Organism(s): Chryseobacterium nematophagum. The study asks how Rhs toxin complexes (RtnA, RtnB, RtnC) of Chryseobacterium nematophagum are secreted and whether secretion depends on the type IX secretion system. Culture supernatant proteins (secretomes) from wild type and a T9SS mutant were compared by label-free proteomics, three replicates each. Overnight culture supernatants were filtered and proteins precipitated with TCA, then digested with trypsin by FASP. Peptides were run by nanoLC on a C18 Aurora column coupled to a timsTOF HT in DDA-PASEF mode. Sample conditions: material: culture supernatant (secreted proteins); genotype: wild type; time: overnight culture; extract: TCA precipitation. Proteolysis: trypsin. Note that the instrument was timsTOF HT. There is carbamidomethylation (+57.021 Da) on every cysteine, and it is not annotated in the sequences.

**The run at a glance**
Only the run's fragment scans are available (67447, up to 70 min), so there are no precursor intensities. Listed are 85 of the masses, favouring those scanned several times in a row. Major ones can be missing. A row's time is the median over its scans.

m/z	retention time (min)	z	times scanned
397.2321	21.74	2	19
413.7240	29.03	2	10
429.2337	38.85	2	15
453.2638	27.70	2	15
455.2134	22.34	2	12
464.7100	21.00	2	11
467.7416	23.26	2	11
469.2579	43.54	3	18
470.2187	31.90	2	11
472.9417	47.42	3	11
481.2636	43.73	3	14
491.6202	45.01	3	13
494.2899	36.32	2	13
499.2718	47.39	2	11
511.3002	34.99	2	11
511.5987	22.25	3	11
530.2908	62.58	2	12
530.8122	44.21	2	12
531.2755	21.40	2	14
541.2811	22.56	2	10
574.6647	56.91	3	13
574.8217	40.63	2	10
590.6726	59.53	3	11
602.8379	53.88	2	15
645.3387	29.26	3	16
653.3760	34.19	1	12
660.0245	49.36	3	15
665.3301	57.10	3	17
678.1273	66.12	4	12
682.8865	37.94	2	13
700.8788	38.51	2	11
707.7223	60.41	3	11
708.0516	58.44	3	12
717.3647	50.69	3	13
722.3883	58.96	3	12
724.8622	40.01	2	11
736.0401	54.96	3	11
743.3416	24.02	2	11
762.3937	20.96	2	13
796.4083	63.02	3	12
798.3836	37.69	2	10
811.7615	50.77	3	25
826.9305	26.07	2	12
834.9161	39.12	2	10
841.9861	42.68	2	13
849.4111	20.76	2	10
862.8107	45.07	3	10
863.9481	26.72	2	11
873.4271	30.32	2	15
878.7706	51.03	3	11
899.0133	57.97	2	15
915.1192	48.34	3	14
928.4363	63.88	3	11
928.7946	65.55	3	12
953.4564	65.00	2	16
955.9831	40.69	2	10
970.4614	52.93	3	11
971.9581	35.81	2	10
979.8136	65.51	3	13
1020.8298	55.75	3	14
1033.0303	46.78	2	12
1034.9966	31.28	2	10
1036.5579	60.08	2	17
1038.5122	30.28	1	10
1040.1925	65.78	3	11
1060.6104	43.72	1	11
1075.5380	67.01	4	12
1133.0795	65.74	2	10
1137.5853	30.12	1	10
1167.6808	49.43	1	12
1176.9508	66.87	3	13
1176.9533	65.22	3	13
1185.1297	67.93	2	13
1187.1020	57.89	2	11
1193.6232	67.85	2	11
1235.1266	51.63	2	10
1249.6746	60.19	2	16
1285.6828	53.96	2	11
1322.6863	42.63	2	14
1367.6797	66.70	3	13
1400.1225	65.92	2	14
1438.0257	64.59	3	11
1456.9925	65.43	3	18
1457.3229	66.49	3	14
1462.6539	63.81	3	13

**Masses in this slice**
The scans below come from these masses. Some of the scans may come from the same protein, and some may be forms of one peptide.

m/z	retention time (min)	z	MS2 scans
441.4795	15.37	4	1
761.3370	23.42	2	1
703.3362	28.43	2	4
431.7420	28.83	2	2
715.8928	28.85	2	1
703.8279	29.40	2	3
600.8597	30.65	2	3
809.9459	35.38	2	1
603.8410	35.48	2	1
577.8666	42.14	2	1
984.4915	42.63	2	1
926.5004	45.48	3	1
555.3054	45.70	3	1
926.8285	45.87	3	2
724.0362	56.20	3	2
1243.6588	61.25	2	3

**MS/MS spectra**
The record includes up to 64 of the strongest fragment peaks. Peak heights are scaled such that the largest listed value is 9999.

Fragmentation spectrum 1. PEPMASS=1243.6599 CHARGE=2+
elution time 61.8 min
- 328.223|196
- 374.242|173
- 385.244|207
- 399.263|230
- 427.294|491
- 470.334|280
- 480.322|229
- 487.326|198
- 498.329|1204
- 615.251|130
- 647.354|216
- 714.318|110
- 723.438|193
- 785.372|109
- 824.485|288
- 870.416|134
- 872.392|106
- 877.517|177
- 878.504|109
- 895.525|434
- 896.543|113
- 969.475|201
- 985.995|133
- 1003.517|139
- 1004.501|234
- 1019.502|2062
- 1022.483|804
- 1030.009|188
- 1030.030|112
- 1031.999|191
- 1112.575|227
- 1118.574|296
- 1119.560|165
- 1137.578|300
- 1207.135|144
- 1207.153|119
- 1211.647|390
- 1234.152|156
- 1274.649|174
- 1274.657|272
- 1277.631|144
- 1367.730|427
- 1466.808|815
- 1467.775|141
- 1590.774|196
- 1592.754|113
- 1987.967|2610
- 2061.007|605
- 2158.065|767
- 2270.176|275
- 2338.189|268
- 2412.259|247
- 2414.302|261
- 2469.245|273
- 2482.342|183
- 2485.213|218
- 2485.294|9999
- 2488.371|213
Top candidate: unassigned
Some peaks fit a peptide that may have been co-isolated: TLIVAPQTAGCVGVVPM[Oxidation]QCLQVK/2 at m/z 1243.15, with b(3) 328.223, y(3) 374.242, b(4) 427.294, y(4) 487.326, b(5) 498.329, y(5) 647.354, b(7) 723.438, b(8) 824.485, b(9) 895.525, y(8) 1019.502, b(11) 1112.575, y(9) 1118.574, b(12) 1211.647, y(11) 1274.657, b(14) 1367.730, b(15) 1466.808, y(14) 1590.774, y(18) 1987.967

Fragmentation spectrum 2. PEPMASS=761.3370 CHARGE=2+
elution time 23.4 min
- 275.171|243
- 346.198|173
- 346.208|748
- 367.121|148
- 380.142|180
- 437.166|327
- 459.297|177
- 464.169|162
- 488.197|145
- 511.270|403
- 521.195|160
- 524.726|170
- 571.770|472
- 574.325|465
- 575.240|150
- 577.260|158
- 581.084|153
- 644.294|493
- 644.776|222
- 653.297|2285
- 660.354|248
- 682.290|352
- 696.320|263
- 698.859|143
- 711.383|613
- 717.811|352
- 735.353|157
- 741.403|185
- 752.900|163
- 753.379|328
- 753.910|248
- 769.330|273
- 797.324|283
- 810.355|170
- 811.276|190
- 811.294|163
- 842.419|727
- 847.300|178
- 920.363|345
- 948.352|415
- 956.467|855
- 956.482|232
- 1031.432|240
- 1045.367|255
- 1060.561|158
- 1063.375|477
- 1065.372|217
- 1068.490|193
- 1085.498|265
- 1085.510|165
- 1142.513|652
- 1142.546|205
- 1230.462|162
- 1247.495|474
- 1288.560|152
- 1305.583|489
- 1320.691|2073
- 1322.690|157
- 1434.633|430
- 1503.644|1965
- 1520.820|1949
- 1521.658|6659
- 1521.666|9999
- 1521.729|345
Top candidate: SEYGENMHDIAQK
Estimated confidence: 0.99
Also possible: nothing close
Source protein: LysM peptidoglycan-binding domain-containing protein (D1632_07325, A0A3M7LBL0)
Fragment matches: {"275.171": "y(2)", "346.208": "y(3)", "380.142": "b(3)", "437.166": "b(4)", "459.297": "y(4)", "571.770": "y(10)^2", "574.325": "y(5)", "644.294": "y(11)-18^2", "644.776": "y(11)-17^2", "653.297": "y(11)^2", "711.383": "y(6)", "717.811": "y(12)^2", "811.294": "b(7)", "842.419": "y(7)", "948.352": "b(8)", "956.467": "y(8)", "1045.367": "b(9)-18", "1063.375": "b(9)", "1068.490": "y(9)-17", "1085.510": "y(9)", "1142.513": "y(10)", "1230.462": "b(11)-17", "1247.495": "b(11)", "1288.560": "y(11)-17", "1305.583": "y(11)", "1434.633": "y(12)", "1521.666": "parent"}

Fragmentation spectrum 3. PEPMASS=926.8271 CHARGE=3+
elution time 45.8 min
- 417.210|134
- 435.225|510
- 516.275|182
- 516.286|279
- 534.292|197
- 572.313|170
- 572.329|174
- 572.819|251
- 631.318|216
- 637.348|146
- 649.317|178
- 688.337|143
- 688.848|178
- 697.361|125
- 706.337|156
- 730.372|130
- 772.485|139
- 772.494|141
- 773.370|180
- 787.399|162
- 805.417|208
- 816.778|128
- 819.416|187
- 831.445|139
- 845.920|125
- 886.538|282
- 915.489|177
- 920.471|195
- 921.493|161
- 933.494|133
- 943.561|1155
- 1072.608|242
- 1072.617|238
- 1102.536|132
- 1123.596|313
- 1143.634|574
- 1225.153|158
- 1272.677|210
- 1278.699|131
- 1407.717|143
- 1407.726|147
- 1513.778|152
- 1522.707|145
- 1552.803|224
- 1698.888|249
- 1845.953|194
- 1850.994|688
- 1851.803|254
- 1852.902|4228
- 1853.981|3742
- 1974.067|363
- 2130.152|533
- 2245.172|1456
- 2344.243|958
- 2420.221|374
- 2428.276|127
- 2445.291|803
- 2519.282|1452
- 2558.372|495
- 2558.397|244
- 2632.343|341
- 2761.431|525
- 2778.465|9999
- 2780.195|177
Top candidate: GYLTVDGVKFPSEIEAEGNGQ[Deamidated]KVVIK
Estimated confidence: 0.85
Also possible: GYLTVDGVKFPSEIEAEGN[Deamidated]GQKVVIK (0.10)
Source protein: Outer membrane lipoprotein carrier protein LolA (D1632_06185, A0A3M7LCP9)
Fragment matches for the first candidate: {"417.210": "b(4)-18", "435.225": "b(4)", "516.286": "b(5)-18", "534.292": "b(5)", "572.329": "y(11)^2", "631.318": "b(6)-18", "649.317": "b(6)", "688.337": "b(7)-18", "688.848": "b(13)-17^2", "697.361": "b(13)^2", "706.337": "b(7)", "772.494": "y(7)", "787.399": "b(8)-18", "805.417": "b(8)", "886.538": "y(8)", "915.489": "b(9)-18", "933.494": "b(9)", "943.561": "y(9)", "1072.608": "y(10)", "1143.634": "y(11)", "1272.677": "y(12)", "1698.888": "y(16)", "1845.953": "y(17)", "1974.067": "y(18)", "2130.152": "y(20)", "2245.172": "y(21)", "2344.243": "y(22)", "2420.221": "b(23)", "2428.276": "y(23)-17", "2445.291": "y(23)", "2519.282": "b(24)", "2558.372": "y(24)", "2632.343": "b(25)", "2778.465": "parent"}

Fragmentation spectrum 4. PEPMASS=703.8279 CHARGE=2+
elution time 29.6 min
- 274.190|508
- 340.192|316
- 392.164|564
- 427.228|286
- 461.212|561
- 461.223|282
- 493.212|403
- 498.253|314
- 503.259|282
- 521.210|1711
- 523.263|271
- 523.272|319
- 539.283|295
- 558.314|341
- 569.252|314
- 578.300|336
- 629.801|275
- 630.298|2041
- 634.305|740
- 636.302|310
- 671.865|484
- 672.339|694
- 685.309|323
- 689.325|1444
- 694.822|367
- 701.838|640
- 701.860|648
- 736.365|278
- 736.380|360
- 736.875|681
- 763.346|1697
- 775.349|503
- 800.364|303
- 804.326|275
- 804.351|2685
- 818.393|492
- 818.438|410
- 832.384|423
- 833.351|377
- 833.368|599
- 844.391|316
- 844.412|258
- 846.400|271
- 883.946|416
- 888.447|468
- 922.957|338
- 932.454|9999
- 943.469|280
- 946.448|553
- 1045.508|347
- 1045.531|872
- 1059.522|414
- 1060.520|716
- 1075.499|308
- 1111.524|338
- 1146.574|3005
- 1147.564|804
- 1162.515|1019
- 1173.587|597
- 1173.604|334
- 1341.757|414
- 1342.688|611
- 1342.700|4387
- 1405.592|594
Top candidate: no reliable match

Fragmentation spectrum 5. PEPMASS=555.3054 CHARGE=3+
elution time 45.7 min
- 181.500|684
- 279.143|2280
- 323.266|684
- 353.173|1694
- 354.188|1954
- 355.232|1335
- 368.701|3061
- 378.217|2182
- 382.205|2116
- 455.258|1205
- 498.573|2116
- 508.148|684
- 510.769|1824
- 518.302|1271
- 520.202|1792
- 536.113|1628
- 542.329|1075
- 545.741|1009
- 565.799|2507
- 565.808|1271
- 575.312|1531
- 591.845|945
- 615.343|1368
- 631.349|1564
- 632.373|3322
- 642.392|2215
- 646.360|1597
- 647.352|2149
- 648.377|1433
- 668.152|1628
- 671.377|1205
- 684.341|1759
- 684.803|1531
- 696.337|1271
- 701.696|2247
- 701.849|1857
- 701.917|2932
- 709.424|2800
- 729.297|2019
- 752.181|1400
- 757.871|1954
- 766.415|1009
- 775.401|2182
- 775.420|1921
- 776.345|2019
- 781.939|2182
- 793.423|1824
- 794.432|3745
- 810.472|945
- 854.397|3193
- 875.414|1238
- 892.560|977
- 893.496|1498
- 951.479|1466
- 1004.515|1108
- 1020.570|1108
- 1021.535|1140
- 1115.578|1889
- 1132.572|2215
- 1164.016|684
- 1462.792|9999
Top candidate: TTSILQQVFGAQDKK
Estimated confidence: 0.90
Also possible: nothing close
Source protein: DUF4197 domain-containing protein (D1632_13285, A0A3M7L975)
Fragment matches: {"510.769": "y(9)^2", "518.302": "y(4)", "565.799": "y(10)-18^2", "631.349": "y(11)^2", "646.360": "y(6)", "775.401": "y(7)-18", "781.939": "y(14)^2", "793.423": "y(7)", "1020.570": "y(9)"}

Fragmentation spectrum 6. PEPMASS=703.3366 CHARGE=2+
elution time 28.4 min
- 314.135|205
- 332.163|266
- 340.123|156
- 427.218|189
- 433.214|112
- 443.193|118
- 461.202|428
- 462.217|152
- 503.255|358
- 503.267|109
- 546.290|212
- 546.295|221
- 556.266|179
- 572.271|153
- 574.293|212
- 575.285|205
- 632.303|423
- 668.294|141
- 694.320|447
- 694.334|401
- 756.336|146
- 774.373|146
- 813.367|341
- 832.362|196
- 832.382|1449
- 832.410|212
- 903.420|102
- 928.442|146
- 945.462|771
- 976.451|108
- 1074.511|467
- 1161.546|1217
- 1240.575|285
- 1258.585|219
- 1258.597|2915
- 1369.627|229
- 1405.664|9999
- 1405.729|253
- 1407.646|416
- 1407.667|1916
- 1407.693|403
Top candidate: FPSEIEAEGNGQK
Estimated confidence: 0.99
Also possible: nothing close
Source protein: Outer membrane lipoprotein carrier protein LolA (D1632_06185, A0A3M7LCP9)
Fragment matches: {"314.135": "internal-PSE", "332.163": "b(3)", "427.218": "internal-PSEI", "443.193": "b(4)-18", "461.202": "b(4)", "503.255": "y(5)", "546.295": "a(5)", "556.266": "internal-PSEIE", "572.271": "y(11)-18^2", "574.293": "b(5)", "632.303": "y(6)", "694.334": "parent-18^2", "774.373": "b(7)", "832.382": "y(8)", "903.420": "b(8)", "928.442": "y(9)-17", "945.462": "y(9)", "1074.511": "y(10)", "1161.546": "y(11)", "1240.575": "y(12)-18", "1258.597": "y(12)", "1405.664": "parent"}

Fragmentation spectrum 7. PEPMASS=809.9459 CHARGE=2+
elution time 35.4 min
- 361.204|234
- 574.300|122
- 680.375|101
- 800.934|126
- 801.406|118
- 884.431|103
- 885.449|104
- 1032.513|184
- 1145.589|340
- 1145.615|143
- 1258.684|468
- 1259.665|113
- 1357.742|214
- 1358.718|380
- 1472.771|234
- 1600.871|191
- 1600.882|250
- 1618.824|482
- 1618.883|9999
Top candidate: FIVQGSREDLIVDK
Estimated confidence: 0.99
Also possible: nothing close
Source protein: tRNA-(Ms[2]io[6]A)-hydroxylase (D1631_03930, A0A3M7TC54)
Fragment matches: {"361.204": "y(3)", "800.934": "parent-18^2", "1032.513": "b(9)", "1145.589": "b(10)", "1258.684": "b(11)", "1259.665": "y(11)", "1357.742": "b(12)", "1358.718": "y(12)", "1472.771": "b(13)", "1618.883": "parent"}

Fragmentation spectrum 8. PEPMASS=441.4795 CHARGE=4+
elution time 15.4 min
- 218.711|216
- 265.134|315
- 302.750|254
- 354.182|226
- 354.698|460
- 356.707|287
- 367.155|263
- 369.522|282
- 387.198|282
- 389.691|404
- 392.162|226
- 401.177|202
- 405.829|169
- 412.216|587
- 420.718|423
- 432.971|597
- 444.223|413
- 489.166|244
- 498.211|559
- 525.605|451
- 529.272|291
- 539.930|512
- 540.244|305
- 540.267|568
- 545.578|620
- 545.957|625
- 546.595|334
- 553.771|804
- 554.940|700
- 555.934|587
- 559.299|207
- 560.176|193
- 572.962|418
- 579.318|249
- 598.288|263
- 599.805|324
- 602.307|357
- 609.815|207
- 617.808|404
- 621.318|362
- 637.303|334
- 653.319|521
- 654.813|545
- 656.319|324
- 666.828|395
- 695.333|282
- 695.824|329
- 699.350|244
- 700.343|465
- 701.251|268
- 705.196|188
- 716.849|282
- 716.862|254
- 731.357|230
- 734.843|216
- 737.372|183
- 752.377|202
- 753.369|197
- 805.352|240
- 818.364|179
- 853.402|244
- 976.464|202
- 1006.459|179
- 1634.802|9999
Top candidate: no reliable match

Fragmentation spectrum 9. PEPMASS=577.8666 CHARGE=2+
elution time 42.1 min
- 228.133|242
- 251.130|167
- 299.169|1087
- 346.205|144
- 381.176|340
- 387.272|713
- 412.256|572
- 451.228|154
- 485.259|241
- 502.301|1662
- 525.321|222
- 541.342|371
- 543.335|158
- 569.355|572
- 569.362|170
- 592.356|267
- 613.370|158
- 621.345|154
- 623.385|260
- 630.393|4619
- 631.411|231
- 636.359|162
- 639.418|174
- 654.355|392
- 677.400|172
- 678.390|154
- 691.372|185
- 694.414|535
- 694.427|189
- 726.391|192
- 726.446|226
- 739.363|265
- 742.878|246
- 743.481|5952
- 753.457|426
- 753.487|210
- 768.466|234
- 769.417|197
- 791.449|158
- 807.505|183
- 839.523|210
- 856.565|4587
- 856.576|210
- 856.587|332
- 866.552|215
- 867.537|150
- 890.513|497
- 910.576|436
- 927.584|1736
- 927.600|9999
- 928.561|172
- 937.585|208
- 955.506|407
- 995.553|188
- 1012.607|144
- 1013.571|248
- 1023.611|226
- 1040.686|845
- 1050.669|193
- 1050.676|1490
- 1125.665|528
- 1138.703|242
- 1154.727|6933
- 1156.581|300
Top candidate: NIALIKDVLR
Estimated confidence: 0.99
Also possible: nothing close
Source protein: Ferric uptake regulation protein (D1631_06555, A0A3M7LB82)
Fragment matches: {"228.133": "b(2)", "299.169": "b(3)", "387.272": "y(3)", "412.256": "b(4)", "502.301": "y(4)", "569.355": "parent-17^2", "613.370": "y(5)-17", "630.393": "y(5)", "726.446": "y(6)-17", "743.481": "y(6)", "768.466": "b(7)", "856.565": "y(7)", "867.537": "b(8)", "910.576": "y(8)-17", "927.600": "y(8)", "1040.686": "y(9)", "1154.727": "parent"}

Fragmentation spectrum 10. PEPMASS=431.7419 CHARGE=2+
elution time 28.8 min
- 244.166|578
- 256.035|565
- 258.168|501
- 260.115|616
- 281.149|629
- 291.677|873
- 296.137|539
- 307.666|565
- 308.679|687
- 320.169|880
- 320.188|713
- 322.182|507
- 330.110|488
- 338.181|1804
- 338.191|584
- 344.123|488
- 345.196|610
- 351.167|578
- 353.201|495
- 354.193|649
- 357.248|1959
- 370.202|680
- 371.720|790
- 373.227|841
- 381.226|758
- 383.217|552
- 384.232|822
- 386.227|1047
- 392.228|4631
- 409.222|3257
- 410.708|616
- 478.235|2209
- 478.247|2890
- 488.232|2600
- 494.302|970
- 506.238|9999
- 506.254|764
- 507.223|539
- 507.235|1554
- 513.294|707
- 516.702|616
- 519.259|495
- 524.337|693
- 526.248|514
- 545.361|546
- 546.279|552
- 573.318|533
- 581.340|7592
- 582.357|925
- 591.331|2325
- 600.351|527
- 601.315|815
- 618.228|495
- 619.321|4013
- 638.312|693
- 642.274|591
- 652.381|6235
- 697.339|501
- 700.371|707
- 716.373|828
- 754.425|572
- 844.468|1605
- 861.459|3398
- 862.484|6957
Top candidate: unidentified

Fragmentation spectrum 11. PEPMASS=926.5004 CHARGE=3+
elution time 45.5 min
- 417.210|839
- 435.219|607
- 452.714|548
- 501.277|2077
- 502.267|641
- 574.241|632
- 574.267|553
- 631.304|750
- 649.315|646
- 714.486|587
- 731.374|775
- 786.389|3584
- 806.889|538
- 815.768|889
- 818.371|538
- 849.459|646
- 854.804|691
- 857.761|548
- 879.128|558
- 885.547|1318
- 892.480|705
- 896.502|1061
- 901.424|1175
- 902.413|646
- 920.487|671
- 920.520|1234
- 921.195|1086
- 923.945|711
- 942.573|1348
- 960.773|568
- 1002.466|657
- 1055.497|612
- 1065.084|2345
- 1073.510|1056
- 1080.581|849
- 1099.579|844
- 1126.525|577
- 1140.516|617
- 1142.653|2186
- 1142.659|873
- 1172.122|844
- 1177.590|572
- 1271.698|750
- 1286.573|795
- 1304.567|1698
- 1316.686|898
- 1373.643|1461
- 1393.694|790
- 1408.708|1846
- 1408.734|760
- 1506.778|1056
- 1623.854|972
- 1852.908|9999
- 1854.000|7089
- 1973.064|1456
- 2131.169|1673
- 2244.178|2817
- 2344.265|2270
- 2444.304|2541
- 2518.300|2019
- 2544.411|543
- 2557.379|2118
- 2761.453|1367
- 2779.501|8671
Against scan 3, the neutral mass is about 0.98 Da lighter. The peaks in common include that scan's b(4) and b(6). Moved by the same mass: scan 3's b(24) to 2518.300, y(8) to 885.547, y(9) to 942.573, y(11) to 1142.653, y(12) to 1271.698.
Top candidate: GYLTVDGVKFPSEIEAEGNGQKVVIK
Estimated confidence: 0.99
Also possible: nothing close
Source protein: Outer membrane lipoprotein carrier protein LolA (D1632_06185, A0A3M7LCP9)
Fragment matches: {"417.210": "b(4)-18", "435.219": "b(4)", "631.304": "b(6)-18", "649.315": "b(6)", "714.486": "y(6)", "849.459": "y(16)^2", "885.547": "y(8)", "920.487": "parent-18^3", "942.573": "y(9)", "1065.084": "y(20)^2", "1080.581": "b(10)", "1142.653": "y(11)", "1172.122": "y(22)^2", "1271.698": "y(12)", "1393.694": "b(13)", "1506.778": "b(14)", "1973.064": "y(18)", "2244.178": "y(21)", "2444.304": "y(23)", "2518.300": "b(24)", "2557.379": "y(24)"}
Further peaks fit a co-eluting peptide: NMVTGAAQMDGAILVCAATDGPMPQTR/3 at m/z 926.10, with y(4) 501.277, b(6) 574.267, y(7) 786.389, y(9) 1002.466, y(12) 1304.567

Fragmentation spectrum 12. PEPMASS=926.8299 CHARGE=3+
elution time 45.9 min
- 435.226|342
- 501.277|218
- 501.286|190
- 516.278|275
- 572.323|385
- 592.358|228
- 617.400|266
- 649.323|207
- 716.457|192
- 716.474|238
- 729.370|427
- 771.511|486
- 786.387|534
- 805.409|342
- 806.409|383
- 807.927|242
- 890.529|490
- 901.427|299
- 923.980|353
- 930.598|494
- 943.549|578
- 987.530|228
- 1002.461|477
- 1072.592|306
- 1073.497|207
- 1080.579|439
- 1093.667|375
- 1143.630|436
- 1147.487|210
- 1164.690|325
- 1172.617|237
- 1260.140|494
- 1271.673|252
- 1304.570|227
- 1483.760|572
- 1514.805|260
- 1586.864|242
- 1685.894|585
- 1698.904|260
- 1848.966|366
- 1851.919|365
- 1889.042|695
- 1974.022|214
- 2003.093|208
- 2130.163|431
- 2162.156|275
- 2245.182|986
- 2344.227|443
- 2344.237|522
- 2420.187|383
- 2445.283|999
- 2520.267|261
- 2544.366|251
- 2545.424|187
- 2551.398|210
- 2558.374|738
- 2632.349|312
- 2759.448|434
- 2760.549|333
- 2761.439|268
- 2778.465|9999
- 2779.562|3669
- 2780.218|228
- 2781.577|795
Same precursor as scan 3 and at about the same time. A modification may sit on another residue here, which would move the fragments between the two sites. Shared peaks include that scan's y(11), y(11)^2, y(16), y(20), y(21), y(22), y(23) and y(24).
Top candidate: GYLTVDGVKFPSEIEAEGN[Deamidated]GQKVVIK
Estimated confidence: 0.98
Also possible: nothing close
Source protein: Outer membrane lipoprotein carrier protein LolA (D1632_06185, A0A3M7LCP9)
Fragment matches: {"435.226": "b(4)", "516.278": "b(5)-18", "572.323": "y(11)^2", "649.323": "b(6)", "771.511": "y(7)", "805.409": "b(8)", "943.549": "y(9)", "987.530": "y(18)^2", "1072.592": "y(10)", "1080.579": "b(10)", "1143.630": "y(11)", "1172.617": "y(22)^2", "1260.140": "b(24)^2", "1514.805": "y(14)", "1698.904": "y(16)", "1974.022": "y(18)", "2130.163": "y(20)", "2245.182": "y(21)", "2344.237": "y(22)", "2420.187": "b(23)", "2445.283": "y(23)", "2558.374": "y(24)", "2632.349": "b(25)", "2778.465": "parent"}

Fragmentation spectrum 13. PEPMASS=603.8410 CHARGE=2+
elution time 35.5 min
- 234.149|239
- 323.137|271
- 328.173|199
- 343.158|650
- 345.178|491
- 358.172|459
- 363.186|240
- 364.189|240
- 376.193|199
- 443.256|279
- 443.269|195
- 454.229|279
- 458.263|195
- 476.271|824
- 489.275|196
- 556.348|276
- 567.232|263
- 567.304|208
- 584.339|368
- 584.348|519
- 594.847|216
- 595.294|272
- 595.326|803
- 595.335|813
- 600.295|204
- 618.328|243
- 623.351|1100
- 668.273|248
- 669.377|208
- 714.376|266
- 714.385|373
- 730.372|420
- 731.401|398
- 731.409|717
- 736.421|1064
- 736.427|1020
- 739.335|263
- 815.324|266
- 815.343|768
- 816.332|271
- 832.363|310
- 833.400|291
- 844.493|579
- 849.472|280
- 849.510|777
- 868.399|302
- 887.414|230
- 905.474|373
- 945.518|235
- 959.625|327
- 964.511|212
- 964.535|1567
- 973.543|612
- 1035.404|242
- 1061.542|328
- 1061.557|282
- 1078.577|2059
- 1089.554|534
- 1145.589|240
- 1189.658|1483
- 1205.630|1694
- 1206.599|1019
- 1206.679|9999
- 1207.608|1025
Top candidate: KNDIIFLESK
Estimated confidence: 0.99
Also possible: nothing close
Source protein: LysM peptidoglycan-binding domain-containing protein (D1632_07325, A0A3M7LBL0)
Fragment matches: {"234.149": "y(2)", "345.178": "y(3)-18", "358.172": "b(3)", "363.186": "y(3)", "454.229": "b(4)-17", "458.263": "y(4)-18", "476.271": "y(4)", "556.348": "a(5)", "584.339": "b(5)", "595.326": "parent-17^2", "714.385": "b(6)-17", "731.409": "b(6)", "736.427": "y(6)", "844.493": "b(7)", "849.510": "y(7)", "964.535": "y(8)", "973.543": "b(8)", "1061.557": "y(9)-17", "1078.577": "y(9)", "1206.679": "parent"}

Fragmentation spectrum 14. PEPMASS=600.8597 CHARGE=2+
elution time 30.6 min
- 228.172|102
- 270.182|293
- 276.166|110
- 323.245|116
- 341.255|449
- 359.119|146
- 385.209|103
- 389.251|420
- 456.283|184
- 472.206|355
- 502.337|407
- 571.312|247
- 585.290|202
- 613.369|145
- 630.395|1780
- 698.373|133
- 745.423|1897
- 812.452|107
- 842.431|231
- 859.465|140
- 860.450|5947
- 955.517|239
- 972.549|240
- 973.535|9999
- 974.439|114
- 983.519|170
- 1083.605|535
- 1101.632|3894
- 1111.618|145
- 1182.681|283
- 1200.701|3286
Top candidate: VKIDNQIITR with an M+1 precursor
Estimated confidence: 0.90
Also possible: nothing close
Source protein: T9SS C-terminal target domain-containing protein (D1632_04965, A0A3M7LFJ5)
Fragment matches: {"228.172": "b(2)", "276.166": "y(2)", "323.245": "b(3)-18", "341.255": "b(3)", "389.251": "y(3)", "456.283": "b(4)", "502.337": "y(4)", "613.369": "y(5)-17", "630.395": "y(5)", "842.431": "y(7)-17", "859.465": "y(7)", "955.517": "y(8)-17", "972.549": "y(8)"}

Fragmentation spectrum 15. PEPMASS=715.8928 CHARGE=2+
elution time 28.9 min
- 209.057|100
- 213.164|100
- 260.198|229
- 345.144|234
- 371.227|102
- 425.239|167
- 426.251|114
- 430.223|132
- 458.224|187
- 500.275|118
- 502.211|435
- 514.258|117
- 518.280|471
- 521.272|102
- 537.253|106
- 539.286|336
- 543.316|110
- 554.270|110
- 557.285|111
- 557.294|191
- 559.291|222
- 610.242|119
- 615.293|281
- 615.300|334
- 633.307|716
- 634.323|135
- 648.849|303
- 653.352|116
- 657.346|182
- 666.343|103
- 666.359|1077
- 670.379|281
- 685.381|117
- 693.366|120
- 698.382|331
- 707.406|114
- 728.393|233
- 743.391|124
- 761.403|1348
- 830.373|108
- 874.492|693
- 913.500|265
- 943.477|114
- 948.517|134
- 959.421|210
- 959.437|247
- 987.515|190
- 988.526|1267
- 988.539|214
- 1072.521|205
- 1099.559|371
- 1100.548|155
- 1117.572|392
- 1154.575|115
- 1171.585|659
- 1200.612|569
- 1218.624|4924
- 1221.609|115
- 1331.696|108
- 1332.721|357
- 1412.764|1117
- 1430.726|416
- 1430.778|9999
Top candidate: VLTENIKDEELK
Estimated confidence: 0.99
Also possible: nothing close
Source protein: tRNA-(Ms[2]io[6]A)-hydroxylase (D1631_03930, A0A3M7TC54)
Fragment matches: {"260.198": "y(2)", "345.144": "internal-TEN", "371.227": "y(3)-18", "425.239": "b(4)-18", "458.224": "internal-LTEN", "500.275": "y(4)-18", "518.280": "y(4)", "539.286": "b(5)-18", "557.294": "b(5)", "559.291": "y(9)^2", "615.300": "y(5)-18", "633.307": "y(5)", "634.323": "b(11)-17^2", "653.352": "b(6)-17", "657.346": "y(11)-18^2", "666.359": "y(11)^2", "670.379": "b(6)", "743.391": "y(6)-18", "761.403": "y(6)", "874.492": "y(7)", "913.500": "b(8)", "988.526": "y(8)", "1099.559": "y(9)-18", "1100.548": "y(9)-17", "1117.572": "y(9)", "1154.575": "b(10)-17", "1171.585": "b(10)", "1200.612": "y(10)-18", "1218.624": "y(10)", "1331.696": "y(11)", "1430.778": "parent"}

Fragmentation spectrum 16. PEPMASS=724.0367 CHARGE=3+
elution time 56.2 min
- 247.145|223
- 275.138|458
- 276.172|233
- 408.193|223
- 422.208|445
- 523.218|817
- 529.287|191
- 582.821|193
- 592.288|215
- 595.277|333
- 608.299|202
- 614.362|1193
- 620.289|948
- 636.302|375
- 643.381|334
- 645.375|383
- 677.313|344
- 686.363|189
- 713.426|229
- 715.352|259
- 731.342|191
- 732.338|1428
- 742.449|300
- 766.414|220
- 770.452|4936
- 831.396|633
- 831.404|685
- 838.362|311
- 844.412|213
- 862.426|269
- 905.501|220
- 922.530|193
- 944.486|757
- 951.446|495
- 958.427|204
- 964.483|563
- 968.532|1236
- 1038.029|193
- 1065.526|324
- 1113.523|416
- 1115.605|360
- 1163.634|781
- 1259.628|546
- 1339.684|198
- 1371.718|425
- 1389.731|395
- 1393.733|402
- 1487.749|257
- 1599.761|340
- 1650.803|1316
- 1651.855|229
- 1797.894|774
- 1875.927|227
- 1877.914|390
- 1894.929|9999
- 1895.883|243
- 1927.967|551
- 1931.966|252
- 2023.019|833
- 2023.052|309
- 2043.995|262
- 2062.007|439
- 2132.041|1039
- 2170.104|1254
Top candidate: FKPFYDLSDLIVHETSMK
Estimated confidence: 0.99
Also possible: nothing close
Source protein: Methyltransferase domain-containing protein (D1632_08320, A0A3M7LC24)
Fragment matches: {"276.172": "b(2)", "408.193": "internal-PFY", "523.218": "internal-PFYD", "529.287": "y(9)^2", "595.277": "y(5)", "636.302": "internal-PFYDL", "732.338": "y(6)", "831.404": "y(7)", "844.412": "b(14)-17^2", "944.486": "y(8)", "1113.523": "b(9)", "1259.628": "y(11)", "1339.684": "b(11)", "1487.749": "y(13)", "1650.803": "y(14)", "1797.894": "y(15)", "1875.927": "b(16)-17", "1877.914": "y(16)-17", "1894.929": "y(16)", "2023.019": "y(17)"}

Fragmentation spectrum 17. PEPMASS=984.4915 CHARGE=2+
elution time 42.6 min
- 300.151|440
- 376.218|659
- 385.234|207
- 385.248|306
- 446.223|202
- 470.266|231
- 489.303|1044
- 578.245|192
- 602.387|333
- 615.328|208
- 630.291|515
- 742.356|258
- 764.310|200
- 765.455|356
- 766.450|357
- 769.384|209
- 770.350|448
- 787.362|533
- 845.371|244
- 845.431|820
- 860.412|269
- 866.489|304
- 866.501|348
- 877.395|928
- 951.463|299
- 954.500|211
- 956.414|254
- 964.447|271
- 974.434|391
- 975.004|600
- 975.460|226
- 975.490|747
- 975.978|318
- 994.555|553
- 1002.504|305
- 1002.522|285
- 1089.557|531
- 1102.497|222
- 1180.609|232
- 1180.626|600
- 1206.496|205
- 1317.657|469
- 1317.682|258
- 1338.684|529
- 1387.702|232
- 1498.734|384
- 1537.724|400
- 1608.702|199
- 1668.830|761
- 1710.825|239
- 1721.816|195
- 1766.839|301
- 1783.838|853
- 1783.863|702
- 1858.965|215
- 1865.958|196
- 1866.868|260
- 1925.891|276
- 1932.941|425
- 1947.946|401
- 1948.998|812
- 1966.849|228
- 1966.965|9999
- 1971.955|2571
Top candidate: AIDLGCGTGEQTYLLTQK
Estimated confidence: 0.99
Also possible: nothing close
Source protein: Methyltransferase domain-containing protein (D1632_08320, A0A3M7LC24)
Fragment matches: {"300.151": "b(3)", "376.218": "y(3)", "470.266": "b(5)", "489.303": "y(4)", "602.387": "y(5)", "630.291": "b(6)", "765.455": "y(6)", "769.384": "y(14)-18^2", "770.350": "b(8)-18", "845.371": "b(9)", "866.501": "y(7)", "956.414": "b(10)-18", "974.434": "b(10)", "975.490": "parent-18^2", "975.978": "parent-17^2", "994.555": "y(8)", "1102.497": "b(11)", "1180.626": "y(10)", "1338.684": "y(12)", "1498.734": "y(13)", "1537.724": "y(14)-18", "1668.830": "y(15)", "1766.839": "y(16)-17", "1783.863": "y(16)"}

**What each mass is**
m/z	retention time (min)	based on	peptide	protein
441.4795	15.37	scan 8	unknown	-
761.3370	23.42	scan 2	SEYGENMHDIAQK	LysM peptidoglycan-binding domain-containing protein (A0A3M7LBL0)
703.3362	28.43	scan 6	FPSEIEAEGNGQK	Outer membrane lipoprotein carrier protein LolA (A0A3M7LCP9)
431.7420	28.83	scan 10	unknown	-
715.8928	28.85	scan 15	VLTENIKDEELK	tRNA-(Ms[2]io[6]A)-hydroxylase (A0A3M7TC54)
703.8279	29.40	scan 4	unknown	-
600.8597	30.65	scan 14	VKIDNQIITR with an M+1 precursor	T9SS C-terminal target domain-containing protein (A0A3M7LFJ5)
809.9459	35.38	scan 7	FIVQGSREDLIVDK	tRNA-(Ms[2]io[6]A)-hydroxylase (A0A3M7TC54)
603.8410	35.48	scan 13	KNDIIFLESK	LysM peptidoglycan-binding domain-containing protein (A0A3M7LBL0)
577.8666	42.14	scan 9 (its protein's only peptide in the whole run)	NIALIKDVLR	Ferric uptake regulation protein (A0A3M7LB82) (rests on one peptide)
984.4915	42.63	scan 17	AIDLGCGTGEQTYLLTQK	Methyltransferase domain-containing protein (A0A3M7LC24)
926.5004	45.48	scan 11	GYLTVDGVKFPSEIEAEGNGQKVVIK	Outer membrane lipoprotein carrier protein LolA (A0A3M7LCP9)
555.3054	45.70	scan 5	TTSILQQVFGAQDKK	DUF4197 domain-containing protein (A0A3M7L975)
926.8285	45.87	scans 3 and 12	GYLTVDGVKFPSEIEAEGN[Deamidated]GQKVVIK	Outer membrane lipoprotein carrier protein LolA (A0A3M7LCP9)
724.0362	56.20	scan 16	FKPFYDLSDLIVHETSMK	Methyltransferase domain-containing protein (A0A3M7LC24)
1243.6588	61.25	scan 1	unknown	-

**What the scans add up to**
- Scans 2 and 13: 2 peptides of LysM peptidoglycan-binding domain-containing protein (D1632_07325, A0A3M7LBL0). These scans cover residues 284-293 and 304-316 of its 351 residues.
- Scans 3, 6, 11 and 12: 2 peptides of Outer membrane lipoprotein carrier protein LolA (D1632_06185, A0A3M7LCP9). These scans cover residues 186-211 of its 227 residues.
- Scans 7 and 15: 2 peptides of tRNA-(Ms[2]io[6]A)-hydroxylase (D1631_03930, A0A3M7TC54). These scans cover residues 95-108 and 125-136 of its 192 residues.
- Scans 16 and 17: 2 peptides of Methyltransferase domain-containing protein (D1632_08320, A0A3M7LC24). These scans cover residues 16-51 of its 260 residues.